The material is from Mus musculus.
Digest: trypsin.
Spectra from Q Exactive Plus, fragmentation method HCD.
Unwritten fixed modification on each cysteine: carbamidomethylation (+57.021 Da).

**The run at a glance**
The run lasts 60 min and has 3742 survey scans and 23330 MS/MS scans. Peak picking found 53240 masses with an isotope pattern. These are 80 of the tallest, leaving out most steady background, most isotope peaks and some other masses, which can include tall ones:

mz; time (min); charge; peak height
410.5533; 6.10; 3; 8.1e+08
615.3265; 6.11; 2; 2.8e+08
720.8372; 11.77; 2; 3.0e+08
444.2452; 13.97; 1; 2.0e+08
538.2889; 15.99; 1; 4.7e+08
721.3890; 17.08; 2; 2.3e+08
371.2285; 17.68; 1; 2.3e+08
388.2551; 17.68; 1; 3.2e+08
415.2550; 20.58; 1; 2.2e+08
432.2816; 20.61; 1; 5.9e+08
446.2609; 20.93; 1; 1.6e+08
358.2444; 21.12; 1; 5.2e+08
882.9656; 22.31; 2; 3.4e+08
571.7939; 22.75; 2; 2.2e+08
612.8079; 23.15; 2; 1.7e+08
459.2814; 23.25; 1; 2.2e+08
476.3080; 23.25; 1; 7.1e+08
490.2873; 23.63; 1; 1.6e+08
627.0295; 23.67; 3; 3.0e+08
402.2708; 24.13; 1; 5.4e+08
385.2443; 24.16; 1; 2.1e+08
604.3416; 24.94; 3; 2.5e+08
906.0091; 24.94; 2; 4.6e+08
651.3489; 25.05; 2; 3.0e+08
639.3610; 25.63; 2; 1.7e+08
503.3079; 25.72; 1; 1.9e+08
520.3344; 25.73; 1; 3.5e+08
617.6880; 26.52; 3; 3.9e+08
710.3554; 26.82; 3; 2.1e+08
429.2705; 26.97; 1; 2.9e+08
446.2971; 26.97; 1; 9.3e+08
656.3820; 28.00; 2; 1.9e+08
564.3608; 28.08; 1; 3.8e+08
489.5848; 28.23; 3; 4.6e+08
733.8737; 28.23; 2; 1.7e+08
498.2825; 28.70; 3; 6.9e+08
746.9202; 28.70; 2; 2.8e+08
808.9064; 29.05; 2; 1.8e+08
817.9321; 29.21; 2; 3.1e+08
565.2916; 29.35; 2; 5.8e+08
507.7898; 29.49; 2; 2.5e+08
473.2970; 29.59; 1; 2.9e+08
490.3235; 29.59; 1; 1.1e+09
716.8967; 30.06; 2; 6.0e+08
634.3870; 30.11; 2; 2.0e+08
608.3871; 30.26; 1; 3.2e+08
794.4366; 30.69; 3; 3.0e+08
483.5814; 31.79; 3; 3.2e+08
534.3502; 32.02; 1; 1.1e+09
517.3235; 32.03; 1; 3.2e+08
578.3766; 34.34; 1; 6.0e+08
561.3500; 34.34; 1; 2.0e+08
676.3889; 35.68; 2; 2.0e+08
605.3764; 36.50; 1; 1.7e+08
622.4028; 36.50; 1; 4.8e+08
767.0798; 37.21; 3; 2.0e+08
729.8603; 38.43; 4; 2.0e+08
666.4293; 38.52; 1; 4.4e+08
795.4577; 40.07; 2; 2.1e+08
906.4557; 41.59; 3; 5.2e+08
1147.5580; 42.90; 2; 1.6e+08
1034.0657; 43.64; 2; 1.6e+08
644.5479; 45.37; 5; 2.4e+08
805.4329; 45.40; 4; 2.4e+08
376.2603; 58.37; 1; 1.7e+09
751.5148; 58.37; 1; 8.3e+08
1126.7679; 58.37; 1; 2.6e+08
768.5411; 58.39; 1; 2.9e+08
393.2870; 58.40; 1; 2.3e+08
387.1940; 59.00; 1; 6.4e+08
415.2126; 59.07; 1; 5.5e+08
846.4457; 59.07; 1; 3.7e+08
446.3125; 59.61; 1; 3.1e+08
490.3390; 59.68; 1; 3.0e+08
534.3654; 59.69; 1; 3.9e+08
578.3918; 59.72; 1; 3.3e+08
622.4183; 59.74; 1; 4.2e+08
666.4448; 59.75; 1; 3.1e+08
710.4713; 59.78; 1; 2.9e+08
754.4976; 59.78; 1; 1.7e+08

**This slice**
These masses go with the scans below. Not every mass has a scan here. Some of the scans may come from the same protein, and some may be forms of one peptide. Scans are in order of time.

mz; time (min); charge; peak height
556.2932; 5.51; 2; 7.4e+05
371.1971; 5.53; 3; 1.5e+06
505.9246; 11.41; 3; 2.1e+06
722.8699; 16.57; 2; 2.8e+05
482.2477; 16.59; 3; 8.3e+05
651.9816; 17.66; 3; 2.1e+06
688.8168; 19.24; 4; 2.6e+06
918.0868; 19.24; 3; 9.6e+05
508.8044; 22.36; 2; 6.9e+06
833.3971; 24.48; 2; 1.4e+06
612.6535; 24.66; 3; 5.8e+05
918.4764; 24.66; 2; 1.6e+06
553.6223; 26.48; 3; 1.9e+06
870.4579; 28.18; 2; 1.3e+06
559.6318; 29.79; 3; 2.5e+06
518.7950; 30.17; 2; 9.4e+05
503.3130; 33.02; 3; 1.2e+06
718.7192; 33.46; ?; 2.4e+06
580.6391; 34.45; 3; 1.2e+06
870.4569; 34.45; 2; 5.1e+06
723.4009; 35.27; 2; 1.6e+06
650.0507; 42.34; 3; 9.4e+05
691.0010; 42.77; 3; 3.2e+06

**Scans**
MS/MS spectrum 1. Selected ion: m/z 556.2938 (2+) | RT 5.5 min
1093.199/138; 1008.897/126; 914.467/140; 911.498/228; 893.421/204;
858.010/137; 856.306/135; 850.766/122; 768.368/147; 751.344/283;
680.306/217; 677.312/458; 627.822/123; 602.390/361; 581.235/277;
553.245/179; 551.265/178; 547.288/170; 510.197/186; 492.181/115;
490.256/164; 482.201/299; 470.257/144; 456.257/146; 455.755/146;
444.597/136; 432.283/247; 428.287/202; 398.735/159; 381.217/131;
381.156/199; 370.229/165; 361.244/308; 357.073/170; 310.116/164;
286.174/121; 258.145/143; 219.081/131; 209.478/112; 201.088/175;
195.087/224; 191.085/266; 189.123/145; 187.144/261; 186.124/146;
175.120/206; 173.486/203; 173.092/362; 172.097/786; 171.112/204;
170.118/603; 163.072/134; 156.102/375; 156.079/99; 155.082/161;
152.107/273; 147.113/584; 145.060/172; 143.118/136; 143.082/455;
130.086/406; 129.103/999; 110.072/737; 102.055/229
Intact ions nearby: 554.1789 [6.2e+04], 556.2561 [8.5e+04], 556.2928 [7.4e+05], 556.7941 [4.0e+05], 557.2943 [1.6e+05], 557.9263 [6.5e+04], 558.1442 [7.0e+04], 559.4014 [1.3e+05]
Fragment assignments: y1 = 147.113 | y2 = 361.244 | y3 = 432.283 | y5 = 602.390 | y6^2+ = 370.229 | y7^2+ = 398.735 | y8 = 911.498 | y8^2+ = 456.257 | b2 = 201.088 | b5 = 510.197 | b6 = 581.235 | b7 = 680.306 | b8 = 751.344 | y1-18 = 129.103 | y1-17 = 130.086 | b5-18 = 492.181 | a2 = 173.092 | a5 = 482.201 | parent-18^2+ = 547.288 | int(DGH) = 310.116 | int(DGHA) = 381.156 | Imm-E = 102.055 | Imm-H = 110.072
Sequence: AEDGHAVAK(+86.04)K
Chance of being right: 90%
Other contenders: none close

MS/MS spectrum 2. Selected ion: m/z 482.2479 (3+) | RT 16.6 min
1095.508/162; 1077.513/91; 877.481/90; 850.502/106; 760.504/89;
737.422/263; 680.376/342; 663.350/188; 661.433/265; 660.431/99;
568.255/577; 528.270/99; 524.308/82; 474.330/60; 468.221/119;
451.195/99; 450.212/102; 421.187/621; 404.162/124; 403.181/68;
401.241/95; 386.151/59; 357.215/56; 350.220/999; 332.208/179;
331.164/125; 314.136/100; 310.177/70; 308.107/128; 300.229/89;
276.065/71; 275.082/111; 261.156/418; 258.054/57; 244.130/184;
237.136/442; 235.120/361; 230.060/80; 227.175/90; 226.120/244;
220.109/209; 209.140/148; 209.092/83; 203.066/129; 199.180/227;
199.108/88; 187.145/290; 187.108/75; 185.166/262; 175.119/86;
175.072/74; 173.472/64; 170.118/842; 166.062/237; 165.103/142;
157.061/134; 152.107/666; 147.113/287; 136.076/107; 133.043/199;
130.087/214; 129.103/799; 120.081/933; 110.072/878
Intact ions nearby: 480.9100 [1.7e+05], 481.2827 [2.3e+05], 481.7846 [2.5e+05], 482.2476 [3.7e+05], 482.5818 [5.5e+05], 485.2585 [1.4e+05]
Fragment assignments: y1 = 147.113 | y2 = 261.156 | y3 = 421.187 | y4 = 568.255 | y8 = 1095.508 | b3 = 350.220 | b6 = 663.350 | b7 = 877.481 | y1-18 = 129.103 | y1-17 = 130.087 | y2-17 = 244.130 | y3-17 = 404.162 | y8-18 = 1077.513 | b3-18 = 332.208 | a2 = 185.166 | int(PT) = 199.108 | int(VH-28) = 209.140 | int(HP) = 235.120 | int(VH) = 237.136 | int(CN) = 275.082 | int(FC) = 308.107 | int(PTD) = 314.136 | int(HPTD) = 451.195 | int(PTDK(+86.04)) = 528.270 | Imm-H = 110.072 | Imm-F = 120.081 | Imm-C(cam) = 133.043
Sequence: LVHPTDK(+86.04)FCNK
Chance of being right: 90%
Other contenders: none close

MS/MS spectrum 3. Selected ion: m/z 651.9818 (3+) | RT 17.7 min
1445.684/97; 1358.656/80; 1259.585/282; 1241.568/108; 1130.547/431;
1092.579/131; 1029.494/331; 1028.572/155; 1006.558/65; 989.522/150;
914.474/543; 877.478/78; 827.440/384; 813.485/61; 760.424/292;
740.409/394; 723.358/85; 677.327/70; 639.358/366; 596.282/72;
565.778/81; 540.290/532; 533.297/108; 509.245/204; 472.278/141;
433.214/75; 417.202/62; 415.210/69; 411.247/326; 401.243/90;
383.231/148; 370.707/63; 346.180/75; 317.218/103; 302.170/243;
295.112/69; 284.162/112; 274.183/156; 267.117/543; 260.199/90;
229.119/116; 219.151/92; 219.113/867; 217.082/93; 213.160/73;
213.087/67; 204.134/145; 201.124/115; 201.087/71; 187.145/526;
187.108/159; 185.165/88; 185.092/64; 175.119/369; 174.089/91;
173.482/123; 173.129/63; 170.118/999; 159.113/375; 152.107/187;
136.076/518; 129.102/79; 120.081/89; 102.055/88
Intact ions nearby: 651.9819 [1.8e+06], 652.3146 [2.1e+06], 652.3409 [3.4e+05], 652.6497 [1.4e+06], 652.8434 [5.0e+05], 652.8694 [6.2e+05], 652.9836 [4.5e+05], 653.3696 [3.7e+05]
Fragment assignments: y1 = 175.119 | y3 = 411.247 | y4 = 540.290 | y5 = 639.358 | y6 = 740.409 | y6^2+ = 370.707 | y7 = 827.440 | y8 = 914.474 | y9 = 1029.494 | y10 = 1130.547 | y10^2+ = 565.778 | y11 = 1259.585 | y12 = 1358.656 | y13 = 1445.684 | y13^2+ = 723.358 | b2 = 295.112 | b3 = 509.245 | b4 = 596.282 | y11-18 = 1241.568 | b5-18 = 677.327 | a2 = 267.117 | int(SV-28) = 159.113 | int(TV-28) = 173.129 | int(SV) = 187.108 | int(TV) = 201.124 | int(TD) = 217.082 | int(VE) = 229.119 | int(K(+86.04)S-18) = 284.162 | int(K(+86.04)S) = 302.170 | int(MK(+86.04)) = 346.180 | int(K(+86.04)SV-18) = 383.231 | int(K(+86.04)SV) = 401.243 | int(SVET) = 417.202 | int(MK(+86.04)S) = 433.214 | Imm-E = 102.055 | Imm-Y = 136.076
Sequence: YMK(+86.04)SVETDSSTVEHVR
Chance of being right: 90%
Other contenders: none close

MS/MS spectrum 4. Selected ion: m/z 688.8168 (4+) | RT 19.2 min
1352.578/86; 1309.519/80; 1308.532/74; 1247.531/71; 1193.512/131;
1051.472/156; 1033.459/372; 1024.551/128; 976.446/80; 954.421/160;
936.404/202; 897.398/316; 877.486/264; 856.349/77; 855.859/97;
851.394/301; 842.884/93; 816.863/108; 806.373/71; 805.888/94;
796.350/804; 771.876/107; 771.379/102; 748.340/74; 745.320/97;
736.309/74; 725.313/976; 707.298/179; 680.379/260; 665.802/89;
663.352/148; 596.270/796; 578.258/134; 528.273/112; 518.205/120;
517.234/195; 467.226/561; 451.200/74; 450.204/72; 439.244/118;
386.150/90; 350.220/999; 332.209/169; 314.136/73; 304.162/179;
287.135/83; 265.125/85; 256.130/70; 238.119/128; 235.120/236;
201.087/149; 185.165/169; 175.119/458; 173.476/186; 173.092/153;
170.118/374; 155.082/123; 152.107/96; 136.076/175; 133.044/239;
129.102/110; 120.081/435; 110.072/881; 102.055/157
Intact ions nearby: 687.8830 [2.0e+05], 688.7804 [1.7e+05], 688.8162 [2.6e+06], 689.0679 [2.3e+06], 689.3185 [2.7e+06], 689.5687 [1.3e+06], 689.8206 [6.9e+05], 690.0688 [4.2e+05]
Against scan 2, the neutral mass is about 1307.52 Da heavier. Shared peaks include scan 2's b3, b6 and b7.
Fragment assignments: y1 = 175.119 | y2 = 304.162 | y3 = 467.226 | y4 = 596.270 | y5 = 725.313 | y6 = 796.350 | y7 = 897.398 | y8 = 954.421 | y9 = 1051.472 | b3 = 350.220 | b6 = 663.352 | b7 = 877.486 | b7^2+ = 439.244 | b8 = 1024.551 | b12^2+ = 771.379 | b13^2+ = 851.394 | y2-17 = 287.135 | y3-17 = 450.204 | y4-18 = 578.258 | y5-18 = 707.298 | y8-18 = 936.404 | y9-18 = 1033.459 | y9-18^2+ = 517.234 | y11-18 = 1308.532 | b3-18 = 332.209 | b13-17^2+ = 842.884 | a2 = 185.165 | int(PG) = 155.082 | int(TA) = 173.092 | int(AE) = 201.087 | int(HP) = 235.120 | int(PGT-18) = 238.119 | int(PGT) = 256.130 | int(PTD) = 314.136 | int(CNKD) = 518.205 | Imm-E = 102.055 | Imm-H = 110.072 | Imm-F = 120.081 | Imm-C(cam) = 133.044 | Imm-Y = 136.076 | b12^2+ isotope = 771.876
Sequence: LVHPTDK(+86.04)FCNKDCPGTAEEYER
Chance of being right: 90%
Other contenders: none close

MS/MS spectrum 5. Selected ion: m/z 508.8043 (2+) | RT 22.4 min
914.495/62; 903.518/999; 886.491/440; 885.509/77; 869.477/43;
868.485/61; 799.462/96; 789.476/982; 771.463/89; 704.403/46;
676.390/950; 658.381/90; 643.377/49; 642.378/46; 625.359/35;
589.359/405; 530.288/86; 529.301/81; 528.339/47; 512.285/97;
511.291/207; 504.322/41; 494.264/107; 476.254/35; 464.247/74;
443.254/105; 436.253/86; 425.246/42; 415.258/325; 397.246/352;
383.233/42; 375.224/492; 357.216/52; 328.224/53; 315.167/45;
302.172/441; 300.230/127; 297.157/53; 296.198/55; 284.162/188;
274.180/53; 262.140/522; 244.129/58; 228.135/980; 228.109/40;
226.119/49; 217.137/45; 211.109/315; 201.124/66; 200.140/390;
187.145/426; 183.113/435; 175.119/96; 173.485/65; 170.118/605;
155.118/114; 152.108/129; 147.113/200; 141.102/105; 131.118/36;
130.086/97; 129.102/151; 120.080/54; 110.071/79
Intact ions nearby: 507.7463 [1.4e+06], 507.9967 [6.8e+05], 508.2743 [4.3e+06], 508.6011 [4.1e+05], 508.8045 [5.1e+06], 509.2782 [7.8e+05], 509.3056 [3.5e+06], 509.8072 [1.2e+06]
Fragment assignments: y1 = 147.113 | y2 = 262.140 | y3 = 375.224 | y4 = 589.359 | y5 = 676.390 | y6 = 789.476 | y7 = 903.518 | b2 = 228.135 | b5 = 642.378 | y1-18 = 129.102 | y1-17 = 130.086 | y2-18 = 244.129 | y3-18 = 357.216 | y5-18 = 658.381 | y6-18 = 771.463 | y7-18 = 885.509 | y7-17 = 886.491 | y7-18^2+ = 443.254 | b2-17 = 211.109 | b5-17 = 625.359 | a2 = 200.140 | int(LS-18) = 183.113 | int(LS) = 201.124 | int(SK(+86.04)-28) = 274.180 | int(SK(+86.04)-18) = 284.162 | int(NLS-18) = 297.157 | int(K(+86.04)I-28) = 300.230 | int(SK(+86.04)) = 302.172 | int(NLS) = 315.167 | int(K(+86.04)I) = 328.224 | int(LSK(+86.04)-18) = 397.246 | int(LSK(+86.04)) = 415.258 | int(LSK(+86.04)I) = 528.339 | int(NLSK(+86.04)) = 529.301 | int(SK(+86.04)ID) = 530.288
Sequence: INLSK(+86.04)IDK
Chance of being right: 90%
Other contenders: none close

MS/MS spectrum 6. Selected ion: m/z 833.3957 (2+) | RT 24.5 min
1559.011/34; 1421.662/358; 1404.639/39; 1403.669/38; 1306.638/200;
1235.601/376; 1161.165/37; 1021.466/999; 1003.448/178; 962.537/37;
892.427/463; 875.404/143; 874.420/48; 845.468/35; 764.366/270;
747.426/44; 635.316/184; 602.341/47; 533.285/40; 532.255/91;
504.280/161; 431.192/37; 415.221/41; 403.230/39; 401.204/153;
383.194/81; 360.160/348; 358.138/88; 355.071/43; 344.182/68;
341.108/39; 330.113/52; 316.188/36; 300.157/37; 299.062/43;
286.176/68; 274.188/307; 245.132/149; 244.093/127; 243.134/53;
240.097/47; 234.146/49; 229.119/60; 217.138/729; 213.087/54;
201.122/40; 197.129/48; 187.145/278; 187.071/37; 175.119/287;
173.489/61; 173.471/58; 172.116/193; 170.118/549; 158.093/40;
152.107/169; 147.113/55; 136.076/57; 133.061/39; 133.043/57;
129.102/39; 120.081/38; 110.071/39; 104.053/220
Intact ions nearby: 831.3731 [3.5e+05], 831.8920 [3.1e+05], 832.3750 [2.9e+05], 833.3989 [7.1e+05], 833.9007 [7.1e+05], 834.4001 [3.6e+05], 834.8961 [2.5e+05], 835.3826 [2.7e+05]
Fragment assignments: y1 = 175.119 | y2 = 274.188 | y3 = 403.230 | y4 = 504.280 | y5 = 635.316 | y6 = 764.366 | y7 = 892.427 | y8 = 1021.466 | y9 = 1235.601 | y10 = 1306.638 | y11 = 1421.662 | b2 = 245.132 | b3 = 360.160 | b4 = 431.192 | y1-17 = 158.093 | y7-18 = 874.420 | y7-17 = 875.404 | y8-18 = 1003.448 | y11-18 = 1403.669 | y11-17 = 1404.639 | a2 = 217.138 | int(DA) = 187.071 | int(LD-28) = 201.122 | int(LD) = 229.119 | int(AK(+86.04)) = 286.176 | int(LDA) = 300.157 | int(K(+86.04)E-28) = 316.188 | int(K(+86.04)E) = 344.182 | int(DAK(+86.04)) = 401.204 | int(AK(+86.04)E) = 415.221 | Imm-M = 104.053
Sequence: MLDAK(+86.04)EQEMTEVR
Chance of being right: 90%
Other contenders: none close

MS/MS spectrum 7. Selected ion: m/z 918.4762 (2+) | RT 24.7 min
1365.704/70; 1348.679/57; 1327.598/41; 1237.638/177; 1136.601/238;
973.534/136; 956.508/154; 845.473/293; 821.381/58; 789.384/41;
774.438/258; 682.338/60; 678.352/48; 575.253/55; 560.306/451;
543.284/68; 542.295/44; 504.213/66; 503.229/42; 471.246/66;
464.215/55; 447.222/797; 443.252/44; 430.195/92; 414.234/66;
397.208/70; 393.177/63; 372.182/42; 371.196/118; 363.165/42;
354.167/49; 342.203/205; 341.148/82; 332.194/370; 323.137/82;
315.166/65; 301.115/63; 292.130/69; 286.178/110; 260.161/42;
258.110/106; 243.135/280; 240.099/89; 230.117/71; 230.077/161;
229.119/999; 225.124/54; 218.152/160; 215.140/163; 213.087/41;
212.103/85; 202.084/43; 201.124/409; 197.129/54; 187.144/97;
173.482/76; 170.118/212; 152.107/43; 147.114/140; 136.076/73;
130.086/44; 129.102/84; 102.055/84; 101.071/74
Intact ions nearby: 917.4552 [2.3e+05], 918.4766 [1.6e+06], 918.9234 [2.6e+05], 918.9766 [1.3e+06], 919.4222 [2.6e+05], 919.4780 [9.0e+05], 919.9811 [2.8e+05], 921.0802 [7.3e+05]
Fragment assignments: y1 = 147.114 | y2 = 218.152 | y3 = 332.194 | y4 = 447.222 | y5 = 560.306 | y6 = 774.438 | y7 = 845.473 | y8 = 973.534 | y9 = 1136.601 | y10 = 1237.638 | y11 = 1365.704 | b2 = 229.119 | b3 = 342.203 | b4 = 471.246 | y1-18 = 129.102 | y1-17 = 130.086 | y3-17 = 315.166 | y4-17 = 430.195 | y5-18 = 542.295 | y5-17 = 543.284 | y7-18^2+ = 414.234 | y8-17 = 956.508 | y11-17 = 1348.679 | b6-18 = 682.338 | a2 = 201.124 | a4 = 443.252 | int(DN-28) = 202.084 | int(EL-28) = 215.140 | int(EL-18) = 225.124 | int(DN) = 230.077 | int(EQ-18) = 240.099 | int(EL) = 243.135 | int(EQ) = 258.110 | int(AK(+86.04)) = 286.178 | int(YQ) = 292.130 | int(DNA) = 301.115 | int(YQA) = 363.165 | int(LEQ) = 371.196 | int(QTY) = 393.177 | int(TYQA) = 464.215 | Imm-Q = 101.071 | Imm-E = 102.055 | Imm-Y = 136.076
Sequence: VELEQTYQAK(+86.04)LDNAK
Chance of being right: 90%
Other contenders: none close

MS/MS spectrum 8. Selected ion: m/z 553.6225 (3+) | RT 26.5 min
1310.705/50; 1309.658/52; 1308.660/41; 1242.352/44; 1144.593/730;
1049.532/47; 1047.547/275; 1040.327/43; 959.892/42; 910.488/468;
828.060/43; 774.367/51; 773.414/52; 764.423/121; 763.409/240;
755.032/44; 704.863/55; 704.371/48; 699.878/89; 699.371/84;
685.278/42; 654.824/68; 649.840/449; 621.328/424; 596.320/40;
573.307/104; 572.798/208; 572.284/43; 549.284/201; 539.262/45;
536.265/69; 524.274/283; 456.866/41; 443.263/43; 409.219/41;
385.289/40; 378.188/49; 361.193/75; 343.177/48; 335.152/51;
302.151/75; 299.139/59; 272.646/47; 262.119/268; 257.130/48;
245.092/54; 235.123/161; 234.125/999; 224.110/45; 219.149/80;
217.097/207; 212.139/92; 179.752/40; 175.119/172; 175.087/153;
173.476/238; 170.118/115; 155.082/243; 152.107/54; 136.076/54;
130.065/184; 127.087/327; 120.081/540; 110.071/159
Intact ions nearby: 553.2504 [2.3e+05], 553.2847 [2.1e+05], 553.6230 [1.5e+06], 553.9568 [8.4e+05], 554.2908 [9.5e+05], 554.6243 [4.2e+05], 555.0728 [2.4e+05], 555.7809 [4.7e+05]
Fragment assignments: y1 = 175.119 | y2 = 335.152 | y4 = 549.284 | y5 = 763.409 | y6 = 910.488 | y7 = 1047.547 | y7^2+ = 524.274 | y8 = 1144.593 | y8^2+ = 572.798 | y9^2+ = 621.328 | y10^2+ = 649.840 | y11^2+ = 699.371 | b2 = 262.119 | b3 = 361.193 | b2-17 = 245.092 | b3-18 = 343.177 | a2 = 234.125 | int(GP-28) = 127.087 | int(GP) = 155.082 | int(PHFK(+86.04)) = 596.320 | Imm-H = 110.071 | Imm-F = 120.081 | y11^2+ isotope = 699.878
Sequence: NFVGPPHFK(+86.04)TICR
Chance of being right: 90%
Other contenders: none close

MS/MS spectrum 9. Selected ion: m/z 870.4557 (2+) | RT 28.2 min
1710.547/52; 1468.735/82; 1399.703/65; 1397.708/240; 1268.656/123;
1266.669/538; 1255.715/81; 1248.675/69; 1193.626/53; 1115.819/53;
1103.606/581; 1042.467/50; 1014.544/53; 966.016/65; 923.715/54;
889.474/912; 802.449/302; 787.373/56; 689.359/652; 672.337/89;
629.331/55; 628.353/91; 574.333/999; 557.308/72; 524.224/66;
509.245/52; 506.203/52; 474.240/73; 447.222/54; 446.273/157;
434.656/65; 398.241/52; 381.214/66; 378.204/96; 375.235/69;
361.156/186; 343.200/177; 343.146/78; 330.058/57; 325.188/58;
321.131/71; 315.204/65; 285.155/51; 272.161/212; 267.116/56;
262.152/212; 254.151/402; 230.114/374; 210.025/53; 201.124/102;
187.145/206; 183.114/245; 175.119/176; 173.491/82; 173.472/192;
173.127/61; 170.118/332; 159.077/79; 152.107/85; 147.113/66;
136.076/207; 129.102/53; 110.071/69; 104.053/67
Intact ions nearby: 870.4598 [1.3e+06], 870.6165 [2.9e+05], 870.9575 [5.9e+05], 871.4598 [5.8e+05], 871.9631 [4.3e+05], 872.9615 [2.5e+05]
Fragment assignments: y1 = 175.119 | y2 = 262.152 | y3 = 375.235 | y4 = 446.273 | y5 = 574.333 | y6 = 689.359 | y7 = 802.449 | y8 = 889.474 | y9 = 1103.606 | y10 = 1266.669 | y11 = 1397.708 | y12 = 1468.735 | b2 = 201.124 | b3 = 272.161 | b4 = 343.200 | b5 = 474.240 | y5-17 = 557.308 | y6-17 = 672.337 | y10-18 = 1248.675 | b2-18 = 183.114 | b3-18 = 254.151 | b4-18 = 325.188 | a2 = 173.127 | a4 = 315.204 | int(SA) = 159.077 | int(SAA) = 230.114 | int(SAAM) = 361.156 | int(YK(+86.04)) = 378.204 | int(MYK(+86.04)) = 509.245 | Imm-M = 104.053 | Imm-Y = 136.076
Sequence: ISAAMYK(+86.04)SLDQAISR
Chance of being right: 90%
Other contenders: none close

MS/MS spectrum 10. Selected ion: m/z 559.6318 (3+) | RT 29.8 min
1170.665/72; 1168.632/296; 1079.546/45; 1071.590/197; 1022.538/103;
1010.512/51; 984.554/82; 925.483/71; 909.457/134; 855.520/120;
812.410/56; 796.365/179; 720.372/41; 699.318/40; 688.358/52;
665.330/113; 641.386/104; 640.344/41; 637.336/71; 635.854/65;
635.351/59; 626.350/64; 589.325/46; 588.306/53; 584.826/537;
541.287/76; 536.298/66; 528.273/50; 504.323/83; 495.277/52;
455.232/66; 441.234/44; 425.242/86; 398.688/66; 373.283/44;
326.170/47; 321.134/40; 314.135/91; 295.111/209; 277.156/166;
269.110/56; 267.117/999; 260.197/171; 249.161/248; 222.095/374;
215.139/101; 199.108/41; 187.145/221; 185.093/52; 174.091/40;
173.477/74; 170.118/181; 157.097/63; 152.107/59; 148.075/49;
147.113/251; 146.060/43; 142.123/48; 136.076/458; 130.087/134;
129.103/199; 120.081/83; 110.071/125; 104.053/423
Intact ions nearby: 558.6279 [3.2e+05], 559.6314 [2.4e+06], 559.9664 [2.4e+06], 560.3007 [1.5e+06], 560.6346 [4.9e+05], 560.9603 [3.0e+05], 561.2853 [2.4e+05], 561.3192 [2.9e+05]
Fragment assignments: y1 = 147.113 | y2 = 260.197 | y3 = 373.283 | y3^2+ = 187.145 | y4 = 504.323 | y5 = 641.386 | y6 = 855.520 | y7 = 984.554 | y8 = 1071.590 | y8^2+ = 536.298 | y9 = 1168.632 | y9^2+ = 584.826 | y10^2+ = 635.351 | b2 = 295.111 | y1-18 = 129.103 | y1-17 = 130.087 | y10-18^2+ = 626.350 | a2 = 267.117 | int(PS-28) = 157.097 | int(PS) = 185.093 | int(TP) = 199.108 | int(LT) = 215.139 | int(YL-28) = 249.161 | int(YL) = 277.156 | int(PSE) = 314.135 | int(HMLL) = 495.277 | int(PSEK(+86.04)H) = 665.330 | int(PSEK(+86.04)HM) = 796.365 | Imm-M = 104.053 | Imm-H = 110.071 | Imm-Y = 136.076 | y10^2+ isotope = 635.854
Sequence: MYLTPSEK(+86.04)HMLLK
Chance of being right: 90%
Other contenders: none close

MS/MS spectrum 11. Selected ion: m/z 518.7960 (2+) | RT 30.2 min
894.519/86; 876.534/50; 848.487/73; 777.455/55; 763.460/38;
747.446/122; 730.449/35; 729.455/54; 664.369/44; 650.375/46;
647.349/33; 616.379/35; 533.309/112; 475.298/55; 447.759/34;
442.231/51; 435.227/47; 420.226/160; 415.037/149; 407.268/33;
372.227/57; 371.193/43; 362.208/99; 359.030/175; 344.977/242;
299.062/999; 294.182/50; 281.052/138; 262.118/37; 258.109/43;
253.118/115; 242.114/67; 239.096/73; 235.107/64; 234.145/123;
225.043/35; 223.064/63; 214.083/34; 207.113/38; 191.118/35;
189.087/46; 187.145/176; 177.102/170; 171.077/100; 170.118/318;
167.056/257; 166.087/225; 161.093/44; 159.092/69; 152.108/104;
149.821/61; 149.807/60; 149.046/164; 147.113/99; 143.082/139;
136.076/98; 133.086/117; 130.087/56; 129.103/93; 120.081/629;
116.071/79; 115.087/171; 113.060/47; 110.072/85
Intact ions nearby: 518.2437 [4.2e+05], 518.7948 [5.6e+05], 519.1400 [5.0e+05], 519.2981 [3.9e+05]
Fragment assignments: y1 = 147.113 | y2 = 234.145 | y3 = 420.226 | y4 = 533.309 | y5 = 747.446 | y6 = 894.519 | y6^2+ = 447.759 | b2 = 143.082 | y1-18 = 129.103 | y1-17 = 130.087 | a2 = 115.087 | Imm-F = 120.081 | Imm-W = 159.092
Sequence: AAFK(+86.04)LWSK
Chance of being right: 90%
Other contenders: none close

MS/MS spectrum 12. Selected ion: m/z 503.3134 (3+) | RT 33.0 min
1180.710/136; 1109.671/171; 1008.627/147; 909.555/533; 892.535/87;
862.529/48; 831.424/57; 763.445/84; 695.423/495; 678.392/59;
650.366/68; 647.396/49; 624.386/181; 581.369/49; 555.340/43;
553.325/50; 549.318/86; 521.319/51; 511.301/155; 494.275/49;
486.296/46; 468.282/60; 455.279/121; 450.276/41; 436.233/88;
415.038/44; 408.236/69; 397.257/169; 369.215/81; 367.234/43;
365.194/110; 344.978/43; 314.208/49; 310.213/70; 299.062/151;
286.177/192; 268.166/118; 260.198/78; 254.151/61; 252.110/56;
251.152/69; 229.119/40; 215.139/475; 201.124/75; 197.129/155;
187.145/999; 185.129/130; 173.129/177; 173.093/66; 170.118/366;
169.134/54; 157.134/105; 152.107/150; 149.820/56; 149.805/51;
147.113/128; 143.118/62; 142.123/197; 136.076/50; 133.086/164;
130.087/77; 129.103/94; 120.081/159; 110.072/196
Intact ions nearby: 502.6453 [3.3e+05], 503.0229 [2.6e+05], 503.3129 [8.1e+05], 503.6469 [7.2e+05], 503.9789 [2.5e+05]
Fragment assignments: y1 = 147.113 | y2 = 260.198 | y3 = 397.257 | y4 = 511.301 | y5 = 624.386 | y6 = 695.423 | y7 = 909.555 | y7^2+ = 455.279 | y8 = 1008.627 | y9 = 1109.671 | y9^2+ = 555.340 | y10 = 1180.710 | y11^2+ = 647.396 | b2 = 215.139 | y1-18 = 129.103 | y1-17 = 130.087 | y4-17 = 494.275 | y6-17 = 678.392 | y7-17 = 892.535 | b2-18 = 197.129 | b3-18 = 310.213 | b6-18 = 581.369 | a2 = 187.145 | int(LA-28) = 157.134 | int(AT) = 173.093 | int(TV-28) = 173.129 | int(LA) = 185.129 | int(TV) = 201.124 | int(HL) = 251.152 | int(NH) = 252.110 | int(K(+86.04)A) = 286.177 | int(VK(+86.04)) = 314.208 | int(LNH) = 365.194 | int(ALNH) = 436.233 | int(ATVK(+86.04)) = 486.296 | Imm-H = 110.072
Sequence: ITLATVK(+86.04)ALNHLK
Chance of being right: 90%
Other contenders: none close

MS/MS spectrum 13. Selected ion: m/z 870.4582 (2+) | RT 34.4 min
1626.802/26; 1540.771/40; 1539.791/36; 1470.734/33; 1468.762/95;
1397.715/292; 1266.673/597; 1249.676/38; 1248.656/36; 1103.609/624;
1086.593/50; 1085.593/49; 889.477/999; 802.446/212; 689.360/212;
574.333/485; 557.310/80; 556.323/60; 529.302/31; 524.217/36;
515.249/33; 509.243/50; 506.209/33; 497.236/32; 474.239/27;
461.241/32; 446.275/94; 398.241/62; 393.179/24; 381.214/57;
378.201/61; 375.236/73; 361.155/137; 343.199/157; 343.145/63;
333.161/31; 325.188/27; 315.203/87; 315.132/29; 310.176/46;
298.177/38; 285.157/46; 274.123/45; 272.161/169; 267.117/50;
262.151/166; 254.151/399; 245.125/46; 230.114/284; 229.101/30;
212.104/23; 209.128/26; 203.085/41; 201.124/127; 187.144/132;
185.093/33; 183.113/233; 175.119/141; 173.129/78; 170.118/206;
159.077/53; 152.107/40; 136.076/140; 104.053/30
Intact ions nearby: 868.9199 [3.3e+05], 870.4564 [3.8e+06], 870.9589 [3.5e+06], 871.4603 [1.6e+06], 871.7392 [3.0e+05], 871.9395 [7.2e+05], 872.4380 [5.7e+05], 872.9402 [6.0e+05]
The same precursor as scan 9, but 6 min later. Recurring here: scan 9's y5, y6, y7, y8, y9, y10, y11 and y12.
Fragment assignments: y1 = 175.119 | y2 = 262.151 | y3 = 375.236 | y4 = 446.275 | y5 = 574.333 | y6 = 689.360 | y7 = 802.446 | y8 = 889.477 | y9 = 1103.609 | y10 = 1266.673 | y11 = 1397.715 | y12 = 1468.762 | y13 = 1539.791 | b2 = 201.124 | b3 = 272.161 | b4 = 343.199 | b5 = 474.239 | y2-17 = 245.125 | y5-18 = 556.323 | y5-17 = 557.310 | y9-18 = 1085.593 | y9-17 = 1086.593 | y10-18 = 1248.656 | b2-18 = 183.113 | b3-18 = 254.151 | b4-18 = 325.188 | a2 = 173.129 | a4 = 315.203 | int(SA) = 159.077 | int(AM) = 203.085 | int(SAA-18) = 212.104 | int(SAA) = 230.114 | int(AAM) = 274.123 | int(DQA) = 315.132 | int(SAAM) = 361.155 | int(YK(+86.04)) = 378.201 | int(MYK(+86.04)) = 509.243 | Imm-M = 104.053 | Imm-Y = 136.076
Sequence: ISAAMYK(+86.04)SLDQAISR
Chance of being right: 90%
Other contenders: none close

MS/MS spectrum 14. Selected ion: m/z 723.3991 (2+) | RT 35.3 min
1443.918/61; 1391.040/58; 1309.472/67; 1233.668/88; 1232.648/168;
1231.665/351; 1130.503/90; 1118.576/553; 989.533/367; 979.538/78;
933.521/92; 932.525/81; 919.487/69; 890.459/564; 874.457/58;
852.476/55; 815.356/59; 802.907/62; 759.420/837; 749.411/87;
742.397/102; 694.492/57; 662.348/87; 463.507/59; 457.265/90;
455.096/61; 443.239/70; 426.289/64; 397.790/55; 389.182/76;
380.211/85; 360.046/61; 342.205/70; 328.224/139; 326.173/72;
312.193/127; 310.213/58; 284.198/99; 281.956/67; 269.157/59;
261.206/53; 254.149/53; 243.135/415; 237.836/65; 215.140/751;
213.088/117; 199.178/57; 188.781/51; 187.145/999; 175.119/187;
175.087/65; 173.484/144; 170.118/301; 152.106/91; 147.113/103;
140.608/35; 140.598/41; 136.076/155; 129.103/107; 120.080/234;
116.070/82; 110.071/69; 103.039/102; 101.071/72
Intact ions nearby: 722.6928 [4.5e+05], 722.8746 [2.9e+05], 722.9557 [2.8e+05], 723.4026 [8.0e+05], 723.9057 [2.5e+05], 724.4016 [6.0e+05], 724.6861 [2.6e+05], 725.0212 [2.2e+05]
Fragment assignments: y1 = 175.119 | y5 = 759.420 | y5^2+ = 380.211 | y6 = 890.459 | y7 = 989.533 | y8 = 1118.576 | y9 = 1231.665 | b2 = 215.140 | b3 = 328.224 | b4 = 457.265 | y5-17 = 742.397 | b3-18 = 310.213 | a2 = 187.145 | int(IE) = 243.135 | int(PK(+86.04)-28) = 284.198 | int(PK(+86.04)) = 312.193 | int(IEV) = 342.205
Sequence: TLIEVMPK(+86.04)ICR
Chance of being right: 90%
Other contenders: none close

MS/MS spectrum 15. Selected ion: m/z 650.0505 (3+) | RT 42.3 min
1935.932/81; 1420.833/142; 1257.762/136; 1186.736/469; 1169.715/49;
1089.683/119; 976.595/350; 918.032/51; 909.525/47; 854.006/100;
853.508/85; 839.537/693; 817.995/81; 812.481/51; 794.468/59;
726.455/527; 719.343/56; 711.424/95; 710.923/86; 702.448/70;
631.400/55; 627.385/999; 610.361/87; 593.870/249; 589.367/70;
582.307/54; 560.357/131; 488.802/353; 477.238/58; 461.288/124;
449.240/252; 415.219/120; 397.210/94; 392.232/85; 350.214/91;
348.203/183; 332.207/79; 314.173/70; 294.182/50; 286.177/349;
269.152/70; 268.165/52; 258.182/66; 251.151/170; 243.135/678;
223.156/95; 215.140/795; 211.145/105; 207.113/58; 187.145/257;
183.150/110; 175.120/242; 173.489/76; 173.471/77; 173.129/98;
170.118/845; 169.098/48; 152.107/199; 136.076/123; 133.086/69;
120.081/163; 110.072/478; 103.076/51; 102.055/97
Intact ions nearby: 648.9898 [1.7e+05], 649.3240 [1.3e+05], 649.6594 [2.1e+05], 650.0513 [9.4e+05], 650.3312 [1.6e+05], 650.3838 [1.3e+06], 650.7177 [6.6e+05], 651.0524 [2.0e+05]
Fragment assignments: y1 = 175.120 | y5 = 627.385 | y6 = 726.455 | y7 = 839.537 | y8 = 976.595 | y8^2+ = 488.802 | y9 = 1089.683 | y10 = 1186.736 | y10^2+ = 593.870 | y11 = 1257.762 | y12 = 1420.833 | y12^2+ = 710.923 | y13^2+ = 817.995 | y14^2+ = 853.508 | y15^2+ = 918.032 | b2 = 243.135 | b3 = 314.173 | y5-17 = 610.361 | y10-17 = 1169.715 | a2 = 215.140 | a3 = 286.177 | int(AP) = 169.098 | int(PL-28) = 183.150 | int(PL) = 211.145 | int(LH-28) = 223.156 | int(LH) = 251.151 | int(PLH) = 348.203 | int(EAK(+86.04)-18) = 397.210 | int(EAK(+86.04)) = 415.219 | int(AK(+86.04)Y) = 449.240 | int(PLHL) = 461.288 | int(PLHLV) = 560.357 | Imm-E = 102.055 | Imm-H = 110.072 | Imm-Y = 136.076 | y12^2+ isotope = 711.424 | y14^2+ isotope = 854.006
Sequence: LEAK(+86.04)YAPLHLVPLIER
Chance of being right: 90%
Other contenders: none close

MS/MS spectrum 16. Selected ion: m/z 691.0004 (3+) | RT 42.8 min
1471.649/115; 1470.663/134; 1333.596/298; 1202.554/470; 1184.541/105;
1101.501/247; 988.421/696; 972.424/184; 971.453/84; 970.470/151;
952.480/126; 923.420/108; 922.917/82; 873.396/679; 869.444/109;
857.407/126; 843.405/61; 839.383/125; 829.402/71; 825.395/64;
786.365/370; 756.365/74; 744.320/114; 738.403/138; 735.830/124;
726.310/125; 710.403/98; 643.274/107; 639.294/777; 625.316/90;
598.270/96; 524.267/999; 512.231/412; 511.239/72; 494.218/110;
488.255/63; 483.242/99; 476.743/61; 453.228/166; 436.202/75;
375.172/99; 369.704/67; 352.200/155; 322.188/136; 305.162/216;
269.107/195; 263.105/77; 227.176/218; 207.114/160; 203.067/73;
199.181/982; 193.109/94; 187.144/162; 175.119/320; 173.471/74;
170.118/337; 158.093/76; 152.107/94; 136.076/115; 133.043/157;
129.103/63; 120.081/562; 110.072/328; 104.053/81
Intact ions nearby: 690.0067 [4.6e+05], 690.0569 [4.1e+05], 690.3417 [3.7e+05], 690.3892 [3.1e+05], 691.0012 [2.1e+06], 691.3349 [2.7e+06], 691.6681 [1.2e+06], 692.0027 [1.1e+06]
Fragment assignments: y1 = 175.119 | y2 = 322.188 | y3 = 453.228 | y4 = 524.267 | y5 = 639.294 | y6 = 786.365 | y7 = 873.396 | y8 = 988.421 | y9 = 1101.501 | y10 = 1202.554 | y11 = 1333.596 | y12 = 1470.663 | y12^2+ = 735.830 | y14^2+ = 922.917 | b2 = 227.176 | b5 = 738.403 | b5^2+ = 369.704 | b6 = 869.444 | y1-17 = 158.093 | y2-17 = 305.162 | y3-17 = 436.202 | y10-18 = 1184.541 | b7-18 = 952.480 | b7-18^2+ = 476.743 | a2 = 199.181 | a5 = 710.403 | int(DS) = 203.067 | int(FD) = 263.105 | int(HM) = 269.107 | int(K(+86.04)H) = 352.200 | int(CK(+86.04)) = 375.172 | int(K(+86.04)HM) = 483.242 | int(LCK(+86.04)) = 488.255 | int(CK(+86.04)H) = 512.231 | int(LCK(+86.04)H) = 625.316 | int(CK(+86.04)HM) = 643.274 | Imm-M = 104.053 | Imm-H = 110.072 | Imm-F = 120.081 | Imm-C(cam) = 133.043 | y14^2+ isotope = 923.420
Sequence: LLCK(+86.04)HMTLDSFDAMFR
Chance of being right: 90%
Other contenders: none close

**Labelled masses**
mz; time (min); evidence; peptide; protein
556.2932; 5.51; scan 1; AEDGHAVAK(+86.04)K; Lmnb2
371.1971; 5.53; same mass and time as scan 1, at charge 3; AEDGHAVAK(+86.04)K; Lmnb2
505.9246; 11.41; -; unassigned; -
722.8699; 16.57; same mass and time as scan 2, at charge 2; LVHPTDK(+86.04)FCNK; Cyfip2
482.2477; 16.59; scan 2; LVHPTDK(+86.04)FCNK; Cyfip2
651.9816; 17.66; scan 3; YMK(+86.04)SVETDSSTVEHVR; Cyfip2
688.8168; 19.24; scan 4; LVHPTDK(+86.04)FCNKDCPGTAEEYER; Cyfip2
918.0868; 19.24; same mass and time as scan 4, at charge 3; LVHPTDK(+86.04)FCNKDCPGTAEEYER; Cyfip2
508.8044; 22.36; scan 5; INLSK(+86.04)IDK; Cyfip2 (or a close relative)
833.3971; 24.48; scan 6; MLDAK(+86.04)EQEMTEVR; Lmnb2
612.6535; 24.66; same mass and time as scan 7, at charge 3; VELEQTYQAK(+86.04)LDNAK; Lmnb2
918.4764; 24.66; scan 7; VELEQTYQAK(+86.04)LDNAK; Lmnb2
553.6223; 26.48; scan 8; NFVGPPHFK(+86.04)TICR; Cyfip2
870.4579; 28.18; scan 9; ISAAMYK(+86.04)SLDQAISR; Cyfip2
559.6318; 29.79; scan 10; MYLTPSEK(+86.04)HMLLK; Cyfip2 (or a close relative)
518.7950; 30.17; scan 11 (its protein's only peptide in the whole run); AAFK(+86.04)LWSK; Aldh9a1 (rests on one peptide)
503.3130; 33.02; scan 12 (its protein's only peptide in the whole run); ITLATVK(+86.04)ALNHLK; Map2k4 (rests on one peptide)
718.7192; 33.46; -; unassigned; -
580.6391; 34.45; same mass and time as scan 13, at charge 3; ISAAMYK(+86.04)SLDQAISR; Cyfip2
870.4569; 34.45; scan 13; ISAAMYK(+86.04)SLDQAISR; Cyfip2
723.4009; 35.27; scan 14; TLIEVMPK(+86.04)ICR; Cyfip2
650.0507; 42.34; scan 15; LEAK(+86.04)YAPLHLVPLIER; Cyfip2
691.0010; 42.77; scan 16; LLCK(+86.04)HMTLDSFDAMFR; Cyfip2

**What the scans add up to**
- Scans 1, 6 and 7: 3 peptides of Lamin-B2 (Lmnb2, P21619). These scans cover residues 165-174, 254-268 and 330-342 of its 596 residues.
- Scans 2, 3, 4, 5, 8, 9, 10, 13, 14, 15 and 16: 10 peptides of Cytoplasmic FMR1-interacting protein 2 (Cyfip2, Q5SQX6). These scans cover residues 253-265, 290-297, 415-436, 771-785, 810-825, 906-918, 950-960, 1049-1064 and 1224-1239 of its 1253 residues. 2 of the peptides could also come from a close relative.